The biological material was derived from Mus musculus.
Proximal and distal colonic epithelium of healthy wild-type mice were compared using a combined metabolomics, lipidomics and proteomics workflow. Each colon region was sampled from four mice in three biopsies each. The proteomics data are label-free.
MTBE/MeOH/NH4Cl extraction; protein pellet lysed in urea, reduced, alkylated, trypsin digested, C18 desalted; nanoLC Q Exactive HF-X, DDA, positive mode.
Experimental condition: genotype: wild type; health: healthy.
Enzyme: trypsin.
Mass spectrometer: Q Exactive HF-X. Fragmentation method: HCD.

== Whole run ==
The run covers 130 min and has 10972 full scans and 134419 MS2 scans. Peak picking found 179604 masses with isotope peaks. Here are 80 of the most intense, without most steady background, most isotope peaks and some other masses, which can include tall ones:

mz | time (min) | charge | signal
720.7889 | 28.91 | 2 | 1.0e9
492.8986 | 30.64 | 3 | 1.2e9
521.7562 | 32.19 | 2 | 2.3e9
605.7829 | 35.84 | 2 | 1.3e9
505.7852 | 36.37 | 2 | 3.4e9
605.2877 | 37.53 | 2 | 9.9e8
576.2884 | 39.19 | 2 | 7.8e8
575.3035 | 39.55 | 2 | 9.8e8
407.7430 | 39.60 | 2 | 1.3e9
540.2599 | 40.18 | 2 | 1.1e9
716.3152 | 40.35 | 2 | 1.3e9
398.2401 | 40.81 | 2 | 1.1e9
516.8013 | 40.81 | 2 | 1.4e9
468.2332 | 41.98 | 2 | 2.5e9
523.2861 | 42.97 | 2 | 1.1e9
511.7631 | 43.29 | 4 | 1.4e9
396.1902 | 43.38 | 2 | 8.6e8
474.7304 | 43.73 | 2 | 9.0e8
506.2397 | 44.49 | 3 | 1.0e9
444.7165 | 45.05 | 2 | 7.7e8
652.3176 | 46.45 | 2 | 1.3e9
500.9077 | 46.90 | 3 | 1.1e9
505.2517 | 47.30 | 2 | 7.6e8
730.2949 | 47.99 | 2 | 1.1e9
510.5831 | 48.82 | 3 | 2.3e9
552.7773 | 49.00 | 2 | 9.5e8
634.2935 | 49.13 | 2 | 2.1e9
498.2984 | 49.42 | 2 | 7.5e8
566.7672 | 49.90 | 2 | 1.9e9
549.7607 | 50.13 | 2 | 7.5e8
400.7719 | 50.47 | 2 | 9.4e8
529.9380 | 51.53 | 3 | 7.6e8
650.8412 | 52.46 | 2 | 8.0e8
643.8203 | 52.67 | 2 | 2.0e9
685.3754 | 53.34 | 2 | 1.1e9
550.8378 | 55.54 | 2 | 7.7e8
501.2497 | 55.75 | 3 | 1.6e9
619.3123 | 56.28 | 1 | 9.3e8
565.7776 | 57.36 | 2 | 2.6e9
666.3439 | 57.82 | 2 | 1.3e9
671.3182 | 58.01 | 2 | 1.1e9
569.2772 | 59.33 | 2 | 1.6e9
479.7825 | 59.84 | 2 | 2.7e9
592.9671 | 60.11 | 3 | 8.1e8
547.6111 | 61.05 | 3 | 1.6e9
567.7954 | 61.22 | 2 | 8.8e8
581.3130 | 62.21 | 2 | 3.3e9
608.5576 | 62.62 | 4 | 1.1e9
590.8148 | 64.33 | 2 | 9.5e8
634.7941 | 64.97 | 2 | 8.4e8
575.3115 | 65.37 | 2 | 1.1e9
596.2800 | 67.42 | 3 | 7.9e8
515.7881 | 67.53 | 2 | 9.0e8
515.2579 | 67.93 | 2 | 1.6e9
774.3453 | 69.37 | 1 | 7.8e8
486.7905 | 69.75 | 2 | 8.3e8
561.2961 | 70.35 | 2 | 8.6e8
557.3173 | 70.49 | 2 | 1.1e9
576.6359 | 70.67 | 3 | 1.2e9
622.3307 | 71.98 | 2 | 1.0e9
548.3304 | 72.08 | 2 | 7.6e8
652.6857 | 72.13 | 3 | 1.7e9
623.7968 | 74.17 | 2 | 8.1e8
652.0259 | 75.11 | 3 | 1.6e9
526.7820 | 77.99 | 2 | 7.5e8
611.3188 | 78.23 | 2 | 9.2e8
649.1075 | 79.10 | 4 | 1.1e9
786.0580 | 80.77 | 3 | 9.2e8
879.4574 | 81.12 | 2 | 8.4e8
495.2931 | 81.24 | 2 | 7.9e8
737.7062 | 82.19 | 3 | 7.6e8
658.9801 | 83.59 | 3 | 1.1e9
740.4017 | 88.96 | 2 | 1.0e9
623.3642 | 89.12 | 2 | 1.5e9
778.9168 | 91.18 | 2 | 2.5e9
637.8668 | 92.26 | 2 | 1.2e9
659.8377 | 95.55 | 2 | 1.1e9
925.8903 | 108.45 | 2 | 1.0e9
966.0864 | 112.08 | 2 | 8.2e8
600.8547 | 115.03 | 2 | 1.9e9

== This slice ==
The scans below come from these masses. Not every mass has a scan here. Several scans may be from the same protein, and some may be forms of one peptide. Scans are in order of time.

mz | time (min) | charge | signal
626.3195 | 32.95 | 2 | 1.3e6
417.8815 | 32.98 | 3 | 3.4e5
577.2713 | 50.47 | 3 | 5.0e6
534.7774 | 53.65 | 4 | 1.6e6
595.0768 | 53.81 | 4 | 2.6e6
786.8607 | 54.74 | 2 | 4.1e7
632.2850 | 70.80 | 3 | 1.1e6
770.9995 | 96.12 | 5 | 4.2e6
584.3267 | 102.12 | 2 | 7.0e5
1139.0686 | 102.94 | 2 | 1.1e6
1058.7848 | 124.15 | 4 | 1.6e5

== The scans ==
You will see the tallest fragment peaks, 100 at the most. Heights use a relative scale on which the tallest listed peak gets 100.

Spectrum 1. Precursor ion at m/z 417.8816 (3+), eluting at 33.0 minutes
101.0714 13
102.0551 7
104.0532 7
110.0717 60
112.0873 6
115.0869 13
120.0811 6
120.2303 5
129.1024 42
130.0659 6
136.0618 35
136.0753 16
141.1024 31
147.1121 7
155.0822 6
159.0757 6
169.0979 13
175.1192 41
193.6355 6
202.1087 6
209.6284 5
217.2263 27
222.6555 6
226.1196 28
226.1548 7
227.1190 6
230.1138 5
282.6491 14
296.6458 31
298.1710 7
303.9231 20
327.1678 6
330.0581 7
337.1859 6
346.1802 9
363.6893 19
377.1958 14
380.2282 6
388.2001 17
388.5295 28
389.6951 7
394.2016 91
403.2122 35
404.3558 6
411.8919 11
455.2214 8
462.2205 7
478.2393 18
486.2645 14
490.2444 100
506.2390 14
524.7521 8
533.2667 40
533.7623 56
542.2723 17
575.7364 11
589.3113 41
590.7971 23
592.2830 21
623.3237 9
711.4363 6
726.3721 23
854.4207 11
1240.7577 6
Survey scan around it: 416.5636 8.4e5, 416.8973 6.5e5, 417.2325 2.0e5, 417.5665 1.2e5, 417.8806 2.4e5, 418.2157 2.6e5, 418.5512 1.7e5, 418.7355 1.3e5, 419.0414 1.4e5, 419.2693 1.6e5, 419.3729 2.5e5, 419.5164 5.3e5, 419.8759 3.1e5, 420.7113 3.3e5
Suggested sequence: APQTQHVSPMR
Estimated probability: 99%
From: Elongation factor 1-delta (Eef1d, P57776)
Peak annotations: Q immonium at 101.0714, M immonium at 104.0532, H immonium at 110.0717, R-NH3 immonium at 112.0873, a2 at 141.1024, b2 at 169.0979, y1 at 175.1192, y3^2+ at 202.1087, int(PQ) at 226.1196, int(QT) at 230.1138, int(PQT) at 327.1678, y6^2+ at 363.6893, y10^3+ at 394.2016, y3 at 403.2122, int(PQTQ) at 455.2214, y8^2+ at 478.2393, y4 at 490.2444, y9-H2O^2+ at 533.2667, y9-NH3^2+ at 533.7623, y9^2+ at 542.2723, y5 at 589.3113, y10^2+ at 590.7971, int(PQTQH) at 592.2830, y6 at 726.3721, y7 at 854.4207

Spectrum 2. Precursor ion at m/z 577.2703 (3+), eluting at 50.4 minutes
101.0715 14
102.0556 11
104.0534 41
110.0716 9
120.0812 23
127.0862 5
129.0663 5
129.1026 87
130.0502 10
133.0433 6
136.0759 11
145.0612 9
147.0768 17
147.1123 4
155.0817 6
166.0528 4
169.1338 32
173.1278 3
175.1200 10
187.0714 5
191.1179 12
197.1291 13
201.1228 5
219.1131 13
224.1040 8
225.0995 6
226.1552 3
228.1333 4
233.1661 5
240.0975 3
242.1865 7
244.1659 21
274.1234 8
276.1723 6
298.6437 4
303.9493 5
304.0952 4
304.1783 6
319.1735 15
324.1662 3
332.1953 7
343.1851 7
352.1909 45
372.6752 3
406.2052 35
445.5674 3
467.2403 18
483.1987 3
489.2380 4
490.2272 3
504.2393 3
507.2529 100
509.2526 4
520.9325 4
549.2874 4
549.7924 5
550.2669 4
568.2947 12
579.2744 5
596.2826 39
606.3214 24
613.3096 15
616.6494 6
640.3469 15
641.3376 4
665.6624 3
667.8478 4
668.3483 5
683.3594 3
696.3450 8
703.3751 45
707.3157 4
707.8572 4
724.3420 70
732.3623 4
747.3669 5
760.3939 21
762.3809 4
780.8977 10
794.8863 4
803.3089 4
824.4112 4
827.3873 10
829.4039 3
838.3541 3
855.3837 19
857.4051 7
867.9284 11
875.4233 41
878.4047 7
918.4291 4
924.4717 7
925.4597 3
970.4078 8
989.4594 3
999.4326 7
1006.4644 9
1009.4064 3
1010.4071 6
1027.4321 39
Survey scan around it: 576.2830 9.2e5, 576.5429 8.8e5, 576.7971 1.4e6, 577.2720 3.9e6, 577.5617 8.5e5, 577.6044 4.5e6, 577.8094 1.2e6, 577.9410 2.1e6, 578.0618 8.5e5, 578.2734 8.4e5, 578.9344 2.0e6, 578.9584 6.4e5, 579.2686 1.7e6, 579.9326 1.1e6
Suggested sequence: RFYEQMN(deam)GPVTSGSR
Estimated probability: 99%
From: Elongation factor 1-delta (Eef1d, P57776)
Peak annotations: Q immonium at 101.0715, E immonium at 102.0556, M immonium at 104.0534, F immonium at 120.0812, int(GP-CO) at 127.0862, Y immonium at 136.0759, int(SG) at 145.0612, int(GP) at 155.0817, int(PV-CO) at 169.1338, int(VT-CO) at 173.1278, y1 at 175.1200, int(PV) at 197.1291, int(VT) at 201.1228, b4^2+ at 298.6437, int(MN(deam)G) at 304.0952, b2 at 304.1783, y3 at 319.1735, y7-H2O^2+ at 343.1851, y7^2+ at 352.1909, y4 at 406.2052, b3 at 467.2403, y5-H2O at 489.2380, y5-NH3 at 490.2272, y5 at 507.2529, b4 at 596.2826, y6 at 606.3214, a5 at 696.3450, y7 at 703.3751, b5-NH3 at 707.3157, b5 at 724.3420, y8 at 760.3939, a6 at 827.3873, b6-NH3 at 838.3541, b6 at 855.3837, y9-H2O at 857.4051, y9 at 875.4233, b7 at 970.4078, a8 at 999.4326, y10 at 1006.4644, b8-NH3 at 1010.4071, b8 at 1027.4321

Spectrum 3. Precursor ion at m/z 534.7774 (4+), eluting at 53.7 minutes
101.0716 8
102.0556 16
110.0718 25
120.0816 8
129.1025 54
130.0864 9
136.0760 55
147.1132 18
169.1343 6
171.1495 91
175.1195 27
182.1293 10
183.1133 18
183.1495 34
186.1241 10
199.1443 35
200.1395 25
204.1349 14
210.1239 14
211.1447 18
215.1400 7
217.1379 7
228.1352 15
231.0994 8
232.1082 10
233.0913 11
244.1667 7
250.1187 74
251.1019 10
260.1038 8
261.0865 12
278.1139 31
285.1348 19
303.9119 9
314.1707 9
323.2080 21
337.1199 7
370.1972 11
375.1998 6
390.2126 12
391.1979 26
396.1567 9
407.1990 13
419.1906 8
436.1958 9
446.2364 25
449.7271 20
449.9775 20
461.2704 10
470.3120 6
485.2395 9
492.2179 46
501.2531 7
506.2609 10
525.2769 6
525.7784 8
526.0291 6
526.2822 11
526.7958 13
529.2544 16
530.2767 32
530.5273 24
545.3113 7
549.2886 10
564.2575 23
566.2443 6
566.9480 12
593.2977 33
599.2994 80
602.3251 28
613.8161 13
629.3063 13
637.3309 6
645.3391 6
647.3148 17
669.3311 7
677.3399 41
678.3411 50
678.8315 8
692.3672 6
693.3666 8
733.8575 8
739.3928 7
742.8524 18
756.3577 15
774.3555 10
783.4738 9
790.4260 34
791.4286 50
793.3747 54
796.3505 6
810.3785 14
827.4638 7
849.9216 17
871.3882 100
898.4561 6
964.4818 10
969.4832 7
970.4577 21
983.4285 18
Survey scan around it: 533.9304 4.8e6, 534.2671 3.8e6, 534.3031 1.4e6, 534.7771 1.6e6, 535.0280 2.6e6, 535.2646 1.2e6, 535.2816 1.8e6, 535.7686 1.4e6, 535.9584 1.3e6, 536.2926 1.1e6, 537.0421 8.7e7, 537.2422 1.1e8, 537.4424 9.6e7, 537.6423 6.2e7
Suggested sequence: QVIPLTEEEKTEHGVAAER
Estimated probability: 99%
From: Acyl-coenzyme A thioesterase 11 (Acot11, Q8VHQ9)
Peak annotations: a1 at 101.0716, E immonium at 102.0556, H immonium at 110.0718, y1 at 175.1195, a2 at 200.1395, b2-H2O at 210.1239, b2 at 228.1352, b3-H2O at 323.2080, y7^2+ at 370.1972, y3 at 375.1998, y4 at 446.2364, y16^4+ at 449.7271, y16^4+ M+1 at 449.9775, y9^2+ at 485.2395, y14^3+ at 529.2544, p-H2O^4+ at 530.2767, p-NH3^4+ at 530.5273, y5 at 545.3113, y10^2+ at 549.2886, y15^3+ at 566.9480, y16^3+ at 599.2994, y6 at 602.3251, y11^2+ at 613.8161, y12-H2O^2+ at 669.3311, y12^2+ at 678.3411, y13-H2O^2+ at 733.8575, y7 at 739.3928, y13^2+ at 742.8524, y14^2+ at 793.3747, y15^2+ at 849.9216, y16^2+ at 898.4561, y9 at 969.4832

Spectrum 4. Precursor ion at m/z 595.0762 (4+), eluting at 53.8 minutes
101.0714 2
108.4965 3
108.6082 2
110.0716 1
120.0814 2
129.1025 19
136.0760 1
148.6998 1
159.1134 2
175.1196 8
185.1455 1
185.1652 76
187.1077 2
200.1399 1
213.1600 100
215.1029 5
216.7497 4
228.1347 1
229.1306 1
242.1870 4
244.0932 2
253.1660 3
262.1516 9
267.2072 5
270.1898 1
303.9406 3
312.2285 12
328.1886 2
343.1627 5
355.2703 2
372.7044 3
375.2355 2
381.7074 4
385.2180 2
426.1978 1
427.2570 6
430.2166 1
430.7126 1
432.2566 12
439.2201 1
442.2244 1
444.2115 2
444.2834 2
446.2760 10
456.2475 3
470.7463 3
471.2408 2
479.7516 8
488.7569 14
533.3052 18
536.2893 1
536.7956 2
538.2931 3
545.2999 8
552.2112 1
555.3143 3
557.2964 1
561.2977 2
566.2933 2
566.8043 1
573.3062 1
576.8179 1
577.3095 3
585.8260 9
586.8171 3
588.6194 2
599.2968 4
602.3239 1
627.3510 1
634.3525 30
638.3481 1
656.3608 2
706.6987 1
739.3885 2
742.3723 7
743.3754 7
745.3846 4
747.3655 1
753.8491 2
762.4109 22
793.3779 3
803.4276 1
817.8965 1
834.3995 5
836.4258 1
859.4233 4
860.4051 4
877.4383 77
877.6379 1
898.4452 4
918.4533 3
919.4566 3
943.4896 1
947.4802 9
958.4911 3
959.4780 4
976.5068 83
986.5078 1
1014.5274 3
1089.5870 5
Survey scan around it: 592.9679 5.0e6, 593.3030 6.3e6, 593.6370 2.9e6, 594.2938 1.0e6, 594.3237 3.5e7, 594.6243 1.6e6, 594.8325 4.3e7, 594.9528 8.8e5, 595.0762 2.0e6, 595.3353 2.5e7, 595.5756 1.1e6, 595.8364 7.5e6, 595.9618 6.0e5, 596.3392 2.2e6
Against scan 3, the neutral mass is about 241.20 Da heavier. The peaks in common include that scan's y1, y5, y6, y7, y14^2+, y16^2+ and y16^3+.
Suggested sequence: LKQVIPLTEEEKTEHGVAAER
Estimated probability: 90%
From: Acyl-coenzyme A thioesterase 11 (Acot11, Q8VHQ9)
Peak annotations: Q immonium at 101.0714, H immonium at 110.0716, y1 at 175.1196, b2 at 242.1870, y8-NH3^2+ at 426.1978, y5 at 545.2999, y20^4+ at 566.8043, y16^3+ at 599.2968, y6 at 602.3239, y7 at 739.3885, y14^2+ at 793.3779, y16^2+ at 898.4452

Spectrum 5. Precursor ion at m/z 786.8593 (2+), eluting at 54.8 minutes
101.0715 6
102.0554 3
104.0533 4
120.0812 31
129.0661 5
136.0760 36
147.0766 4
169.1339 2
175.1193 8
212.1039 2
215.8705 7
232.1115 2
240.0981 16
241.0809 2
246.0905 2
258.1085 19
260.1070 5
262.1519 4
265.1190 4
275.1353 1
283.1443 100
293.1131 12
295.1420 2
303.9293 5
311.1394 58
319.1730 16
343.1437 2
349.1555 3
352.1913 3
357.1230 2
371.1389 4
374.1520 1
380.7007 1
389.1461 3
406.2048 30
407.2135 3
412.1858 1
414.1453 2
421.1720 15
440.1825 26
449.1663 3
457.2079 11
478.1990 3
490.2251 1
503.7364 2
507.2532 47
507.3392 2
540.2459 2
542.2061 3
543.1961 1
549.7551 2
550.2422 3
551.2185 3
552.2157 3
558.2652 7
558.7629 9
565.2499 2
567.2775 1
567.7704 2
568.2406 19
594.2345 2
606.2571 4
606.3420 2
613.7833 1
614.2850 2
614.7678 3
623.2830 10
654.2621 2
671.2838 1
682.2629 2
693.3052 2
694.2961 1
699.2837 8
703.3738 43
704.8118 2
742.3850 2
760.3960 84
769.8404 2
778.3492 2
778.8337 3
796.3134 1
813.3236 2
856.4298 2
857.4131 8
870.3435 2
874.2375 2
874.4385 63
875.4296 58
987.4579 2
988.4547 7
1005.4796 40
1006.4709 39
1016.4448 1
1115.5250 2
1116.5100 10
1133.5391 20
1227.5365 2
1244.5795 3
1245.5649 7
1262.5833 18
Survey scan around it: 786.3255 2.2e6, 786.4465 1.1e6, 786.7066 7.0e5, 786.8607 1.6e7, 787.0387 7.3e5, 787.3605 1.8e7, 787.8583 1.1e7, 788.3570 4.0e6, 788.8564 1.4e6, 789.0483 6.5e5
Relative to scan 2, this peptide measures about 157.09 Da lighter. The peaks in common include scan 2's y1, y3, y4, y5, y7, y7^2+ and y8. Moved by the same mass: that scan's b7 to 813.3236 (b6 here), b8 to 870.3435 (b7 here).
Suggested sequence: FYEQMNGPVTSGSR
Estimated probability: 99%
From: Elongation factor 1-delta (Eef1d, P57776)
Peak annotations: Q immonium at 101.0715, E immonium at 102.0554, M immonium at 104.0533, F immonium at 120.0812, Y immonium at 136.0760, y1 at 175.1193, int(QM-CO) at 232.1115, int(EQ-H2O) at 240.0981, int(MN) at 246.0905, int(EQ) at 258.1085, int(QM) at 260.1070, y2 at 262.1519, int(YE-CO) at 265.1190, a2 at 283.1443, int(YE) at 293.1131, b2 at 311.1394, y3 at 319.1730, y7^2+ at 352.1913, int(QMN) at 374.1520, y8^2+ at 380.7007, y4 at 406.2048, a3 at 412.1858, int(YEQ) at 421.1720, b3 at 440.1825, y5-NH3 at 490.2251, y5 at 507.2532, a4 at 540.2459, b4-NH3 at 551.2185, int(YEQM) at 552.2157, y11-H2O^2+ at 558.2652, y11-NH3^2+ at 558.7629, y11^2+ at 567.2775, b4 at 568.2406, y12-NH3^2+ at 623.2830, a5 at 671.2838, b5 at 699.2837, y7 at 703.3738, y13-NH3^2+ at 704.8118, y8-H2O at 742.3850, y8 at 760.3960, p-NH3^2+ at 778.3492, b6 at 813.3236, y9-H2O at 856.4298, y9-NH3 at 857.4131, b7 at 870.3435, y9 at 874.4385, y10-NH3 at 988.4547, y10 at 1005.4796, y11-H2O at 1115.5250, y11-NH3 at 1116.5100, y11 at 1133.5391, y12-H2O at 1244.5795, y12-NH3 at 1245.5649, y12 at 1262.5833

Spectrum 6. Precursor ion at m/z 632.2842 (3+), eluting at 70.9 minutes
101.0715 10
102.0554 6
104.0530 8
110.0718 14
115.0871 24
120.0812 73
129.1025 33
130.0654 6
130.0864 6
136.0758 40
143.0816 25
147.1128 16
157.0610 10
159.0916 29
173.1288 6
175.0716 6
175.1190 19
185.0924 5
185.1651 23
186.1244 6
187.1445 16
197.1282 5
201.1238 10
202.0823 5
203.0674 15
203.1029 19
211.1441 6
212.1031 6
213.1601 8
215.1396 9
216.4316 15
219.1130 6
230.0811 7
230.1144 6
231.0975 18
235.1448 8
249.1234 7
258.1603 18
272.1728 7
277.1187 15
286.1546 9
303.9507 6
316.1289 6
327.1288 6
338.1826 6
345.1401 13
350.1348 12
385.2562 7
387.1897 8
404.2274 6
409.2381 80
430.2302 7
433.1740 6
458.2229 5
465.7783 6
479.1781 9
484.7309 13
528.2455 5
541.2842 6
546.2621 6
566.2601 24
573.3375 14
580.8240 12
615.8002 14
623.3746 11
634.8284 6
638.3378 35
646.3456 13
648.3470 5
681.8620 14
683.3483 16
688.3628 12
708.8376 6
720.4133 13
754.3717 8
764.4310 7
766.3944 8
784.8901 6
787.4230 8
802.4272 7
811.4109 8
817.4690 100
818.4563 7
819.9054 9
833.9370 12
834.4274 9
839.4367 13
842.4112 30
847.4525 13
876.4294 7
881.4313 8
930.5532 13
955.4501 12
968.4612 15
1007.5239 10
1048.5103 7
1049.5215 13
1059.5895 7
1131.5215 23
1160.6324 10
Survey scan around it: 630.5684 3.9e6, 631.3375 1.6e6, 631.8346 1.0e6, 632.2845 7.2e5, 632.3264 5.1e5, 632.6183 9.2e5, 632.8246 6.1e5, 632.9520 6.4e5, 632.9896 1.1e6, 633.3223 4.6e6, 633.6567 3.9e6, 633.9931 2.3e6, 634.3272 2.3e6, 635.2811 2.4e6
Suggested sequence: SDFEWVYSDQPHTQR
Estimated probability: 99%
From: Sphingolipid delta(4)-desaturase/C4-monooxygenase DES2 (Degs2, Q8R2F2)
Peak annotations: Q immonium at 101.0715, E immonium at 102.0554, H immonium at 110.0718, F immonium at 120.0812, Y immonium at 136.0758, W immonium at 159.0916, a2 at 175.0716, y1 at 175.1190, b2 at 203.0674, y2-NH3 at 286.1546, b3 at 350.1348, y3 at 404.2274, b4 at 479.1781, y8^2+ at 484.7309, y4 at 541.2842, y9^2+ at 566.2601, y10^2+ at 615.8002, y5 at 638.3378, y11^2+ at 708.8376, y6 at 766.3944, y7 at 881.4313, y8 at 968.4612, y9 at 1131.5215

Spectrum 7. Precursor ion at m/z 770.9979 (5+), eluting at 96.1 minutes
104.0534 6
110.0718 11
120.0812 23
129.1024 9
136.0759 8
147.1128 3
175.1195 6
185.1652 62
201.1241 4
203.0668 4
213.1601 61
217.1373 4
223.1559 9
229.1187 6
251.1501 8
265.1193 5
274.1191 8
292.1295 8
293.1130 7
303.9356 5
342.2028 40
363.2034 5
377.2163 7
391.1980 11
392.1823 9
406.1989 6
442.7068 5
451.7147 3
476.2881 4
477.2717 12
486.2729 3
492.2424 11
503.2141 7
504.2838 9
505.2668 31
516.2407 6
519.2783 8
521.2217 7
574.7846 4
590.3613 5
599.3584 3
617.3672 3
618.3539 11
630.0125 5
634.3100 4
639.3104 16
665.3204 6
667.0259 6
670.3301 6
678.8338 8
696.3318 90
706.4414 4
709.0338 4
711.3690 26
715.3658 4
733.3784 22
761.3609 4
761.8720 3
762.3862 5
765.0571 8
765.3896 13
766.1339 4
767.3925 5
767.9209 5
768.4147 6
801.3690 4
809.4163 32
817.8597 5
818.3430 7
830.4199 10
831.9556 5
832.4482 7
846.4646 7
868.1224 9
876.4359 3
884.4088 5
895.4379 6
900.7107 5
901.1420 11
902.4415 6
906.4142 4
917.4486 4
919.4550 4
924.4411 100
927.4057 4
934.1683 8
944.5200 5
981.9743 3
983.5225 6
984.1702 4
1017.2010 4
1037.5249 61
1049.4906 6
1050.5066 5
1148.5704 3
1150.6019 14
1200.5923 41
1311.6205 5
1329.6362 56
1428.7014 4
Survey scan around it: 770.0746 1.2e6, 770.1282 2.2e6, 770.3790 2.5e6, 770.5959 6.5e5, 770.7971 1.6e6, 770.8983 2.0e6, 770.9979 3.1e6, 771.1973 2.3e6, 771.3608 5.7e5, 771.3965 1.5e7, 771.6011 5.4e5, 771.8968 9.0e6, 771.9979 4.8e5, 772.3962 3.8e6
Suggested sequence: HINSAFMTFVVLDKDDQPQKLPWIRPQPGEGER picked at isotope +2
Estimated probability: 85%
Runners-up: HINSAFMTFVVLDKDDQ(deam)PQKLPWIRPQPGEGER picked at isotope +1 5%
Either deamidation, or the instrument picked a heavier isotope.
From: Acyl-coenzyme A thioesterase 11 (Acot11, Q8VHQ9)
Peak annotations, taking the likeliest candidate: M immonium at 104.0534, H immonium at 110.0718, F immonium at 120.0812, y1 at 175.1195, a2 at 223.1559, b2 at 251.1501, y5-H2O^2+ at 265.1193, b7-H2O^2+ at 392.1823, b8-H2O^2+ at 442.7068, b8^2+ at 451.7147, b9-H2O^2+ at 516.2407, b10^2+ at 574.7846, y16^3+ at 630.0125, b6 at 670.3301, y12^2+ at 711.3690, y13^2+ at 767.9209, b7 at 801.3690, y21^3+ at 830.4199, y14^2+ at 831.9556, y22^3+ at 868.1224, b8-H2O at 884.4088, y23^3+ at 901.1420, b16^2+ at 917.4486, y24^3+ at 934.1683, y16^2+ at 944.5200, b9 at 1049.4906, b10 at 1148.5704

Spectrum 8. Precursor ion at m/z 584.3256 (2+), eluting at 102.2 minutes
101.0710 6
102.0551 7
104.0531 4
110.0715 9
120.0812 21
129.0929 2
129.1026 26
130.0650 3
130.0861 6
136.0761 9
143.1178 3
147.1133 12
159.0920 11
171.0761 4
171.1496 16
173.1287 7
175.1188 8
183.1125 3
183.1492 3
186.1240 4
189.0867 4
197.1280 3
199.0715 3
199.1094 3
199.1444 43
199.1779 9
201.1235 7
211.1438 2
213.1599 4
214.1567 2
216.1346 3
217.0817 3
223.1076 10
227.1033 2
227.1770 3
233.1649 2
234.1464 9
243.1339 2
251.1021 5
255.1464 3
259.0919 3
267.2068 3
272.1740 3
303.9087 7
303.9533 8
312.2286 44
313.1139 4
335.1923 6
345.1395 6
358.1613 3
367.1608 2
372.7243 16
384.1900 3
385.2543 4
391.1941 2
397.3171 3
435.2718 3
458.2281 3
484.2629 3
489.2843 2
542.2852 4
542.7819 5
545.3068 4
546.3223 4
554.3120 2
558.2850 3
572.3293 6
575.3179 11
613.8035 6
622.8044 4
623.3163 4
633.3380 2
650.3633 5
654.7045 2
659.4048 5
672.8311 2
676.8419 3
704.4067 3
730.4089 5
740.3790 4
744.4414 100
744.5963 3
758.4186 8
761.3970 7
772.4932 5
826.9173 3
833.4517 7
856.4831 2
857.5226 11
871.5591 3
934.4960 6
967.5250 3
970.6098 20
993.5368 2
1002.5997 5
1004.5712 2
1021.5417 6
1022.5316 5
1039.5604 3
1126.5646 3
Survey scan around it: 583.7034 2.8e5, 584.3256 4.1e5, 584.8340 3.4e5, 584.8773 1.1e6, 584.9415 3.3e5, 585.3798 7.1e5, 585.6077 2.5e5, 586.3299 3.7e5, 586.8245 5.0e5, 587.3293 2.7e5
Suggested sequence: KFPTAIFESK
Estimated probability: 90%
From: Histone-lysine N-methyltransferase NSD3 (Nsd3, Q6P2L6)
Peak annotations: E immonium at 102.0551, F immonium at 120.0812, y1-H2O at 129.1026, y1-NH3 at 130.0861, y1 at 147.1133, y2-H2O at 216.1346, y2 at 234.1464, b5 at 545.3068, p-H2O^2+ at 575.3179, b8 at 934.4960, b9 at 1021.5417, y9-NH3 at 1022.5316, y9 at 1039.5604
Another precursor seems to contribute: VVLIPYVLPR [z=2] - y1 at 175.1188, b2 at 199.1444, y2 at 272.1740, b3 at 312.2286, y6 at 744.4414, y7 at 857.5226, y8 at 970.6098

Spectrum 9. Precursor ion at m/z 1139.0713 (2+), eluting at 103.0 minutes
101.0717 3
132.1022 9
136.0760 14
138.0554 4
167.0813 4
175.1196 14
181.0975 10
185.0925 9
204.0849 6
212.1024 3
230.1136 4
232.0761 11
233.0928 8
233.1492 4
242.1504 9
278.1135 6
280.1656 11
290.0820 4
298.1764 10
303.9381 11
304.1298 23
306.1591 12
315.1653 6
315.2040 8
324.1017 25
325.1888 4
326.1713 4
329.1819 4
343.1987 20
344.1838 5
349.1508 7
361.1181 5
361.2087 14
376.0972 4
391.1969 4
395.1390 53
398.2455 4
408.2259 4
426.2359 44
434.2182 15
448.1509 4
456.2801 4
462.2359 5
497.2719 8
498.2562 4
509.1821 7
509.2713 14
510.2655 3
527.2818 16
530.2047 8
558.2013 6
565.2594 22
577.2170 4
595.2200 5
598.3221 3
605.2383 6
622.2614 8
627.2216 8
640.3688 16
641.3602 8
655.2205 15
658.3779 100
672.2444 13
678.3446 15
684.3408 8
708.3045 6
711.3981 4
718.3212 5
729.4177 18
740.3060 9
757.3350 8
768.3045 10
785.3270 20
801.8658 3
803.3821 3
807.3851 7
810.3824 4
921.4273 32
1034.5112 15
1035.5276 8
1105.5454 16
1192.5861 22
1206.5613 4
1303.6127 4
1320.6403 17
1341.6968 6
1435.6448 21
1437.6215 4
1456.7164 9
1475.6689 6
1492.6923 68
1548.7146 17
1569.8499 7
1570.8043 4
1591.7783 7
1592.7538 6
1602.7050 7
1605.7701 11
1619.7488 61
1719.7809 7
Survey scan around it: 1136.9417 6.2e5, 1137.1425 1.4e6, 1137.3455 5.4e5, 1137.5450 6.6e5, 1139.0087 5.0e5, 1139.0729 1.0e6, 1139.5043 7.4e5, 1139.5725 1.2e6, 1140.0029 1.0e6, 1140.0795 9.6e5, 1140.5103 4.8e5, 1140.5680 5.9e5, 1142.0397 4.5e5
Suggested sequence: AC(cam)ESFLLDNRNDLAPSLQTL
Estimated probability: 90%
From: Acyl-coenzyme A thioesterase 11 (Acot11, Q8VHQ9)
Peak annotations: Q immonium at 101.0717, y1 at 132.1022, b2 at 232.0761, y2 at 233.1492, int(PSL-H2O) at 280.1656, int(PSL) at 298.1764, int(SLQ) at 329.1819, y3-H2O at 343.1987, y3-NH3 at 344.1838, b3 at 361.1181, y3 at 361.2087, int(PSLQ) at 426.2359, b4 at 448.1509, y4-H2O at 456.2801, int(PSLQT) at 527.2818, b5 at 595.2200, y6-H2O at 640.3688, y6-NH3 at 641.3602, y6 at 658.3779, b6 at 708.3045, y7-H2O at 711.3981, b12^2+ at 718.3212, y7 at 729.4177, b14-NH3^2+ at 801.8658, b7-H2O at 803.3821, b14^2+ at 810.3824, b10 at 1206.5613, b12 at 1435.6448, b13 at 1548.7146, b14 at 1619.7488

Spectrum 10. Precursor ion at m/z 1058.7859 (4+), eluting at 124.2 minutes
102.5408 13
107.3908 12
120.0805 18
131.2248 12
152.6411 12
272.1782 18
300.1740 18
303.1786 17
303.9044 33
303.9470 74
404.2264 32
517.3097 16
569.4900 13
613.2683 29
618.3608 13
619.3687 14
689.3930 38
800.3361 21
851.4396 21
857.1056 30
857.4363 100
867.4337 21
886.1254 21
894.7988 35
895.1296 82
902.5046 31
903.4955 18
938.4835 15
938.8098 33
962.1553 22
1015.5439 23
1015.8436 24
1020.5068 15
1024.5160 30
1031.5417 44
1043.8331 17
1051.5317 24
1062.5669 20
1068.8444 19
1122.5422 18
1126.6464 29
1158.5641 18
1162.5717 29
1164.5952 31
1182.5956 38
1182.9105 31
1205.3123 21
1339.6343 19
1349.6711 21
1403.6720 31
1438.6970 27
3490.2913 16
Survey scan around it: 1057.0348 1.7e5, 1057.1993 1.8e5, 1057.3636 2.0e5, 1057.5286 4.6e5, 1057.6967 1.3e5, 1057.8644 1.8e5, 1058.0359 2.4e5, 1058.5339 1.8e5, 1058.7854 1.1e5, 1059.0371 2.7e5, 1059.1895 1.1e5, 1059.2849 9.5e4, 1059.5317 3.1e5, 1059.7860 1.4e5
Suggested sequence: TRVESVELVLPPHANHQGNTFGGQIMAWMENVATIAASR
Estimated probability: 90%
From: Acyl-coenzyme A thioesterase 11 (Acot11, Q8VHQ9)
Peak annotations: F immonium at 120.0805, y4 at 404.2264, y5 at 517.3097, y6 at 618.3608, y7 at 689.3930, b24^3+ at 857.1056, b25^3+ at 894.7988, b25^3+ M+1 at 895.1296, y9 at 902.5046, b26^3+ at 938.4835, b26^3+ M+1 at 938.8098, b27^3+ at 962.1553, y10 at 1031.5417, b10 at 1126.6464, y11 at 1162.5717

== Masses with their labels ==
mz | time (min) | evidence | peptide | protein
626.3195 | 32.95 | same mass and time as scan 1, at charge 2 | APQTQHVSPMR | Eef1d
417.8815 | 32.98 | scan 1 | APQTQHVSPMR | Eef1d
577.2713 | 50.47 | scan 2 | RFYEQMN(deam)GPVTSGSR | Eef1d
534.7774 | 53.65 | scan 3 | QVIPLTEEEKTEHGVAAER | Acot11
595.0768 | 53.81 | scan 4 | LKQVIPLTEEEKTEHGVAAER | Acot11
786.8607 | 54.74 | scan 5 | FYEQMNGPVTSGSR | Eef1d
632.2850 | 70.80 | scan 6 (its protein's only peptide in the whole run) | SDFEWVYSDQPHTQR | Degs2 (rests on one peptide)
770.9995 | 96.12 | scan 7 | HINSAFMTFVVLDKDDQPQKLPWIRPQPGEGER picked at isotope +2 | Acot11
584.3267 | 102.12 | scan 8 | KFPTAIFESK | Nsd3
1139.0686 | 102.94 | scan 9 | AC(cam)ESFLLDNRNDLAPSLQTL | Acot11
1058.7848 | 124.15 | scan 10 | TRVESVELVLPPHANHQGNTFGGQIMAWMENVATIAASR | Acot11

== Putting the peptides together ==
- Scans 1, 2 and 5: 3 peptides of Elongation factor 1-delta (Eef1d, P57776). These scans cover residues 24-38 and 126-136 of its 281 residues.
- Scans 3, 4, 7, 9 and 10: 5 peptides of Acyl-coenzyme A thioesterase 11 (Acot11, Q8VHQ9). These scans cover residues 162-182, 219-257, 316-348 and 575-594 of its 594 residues.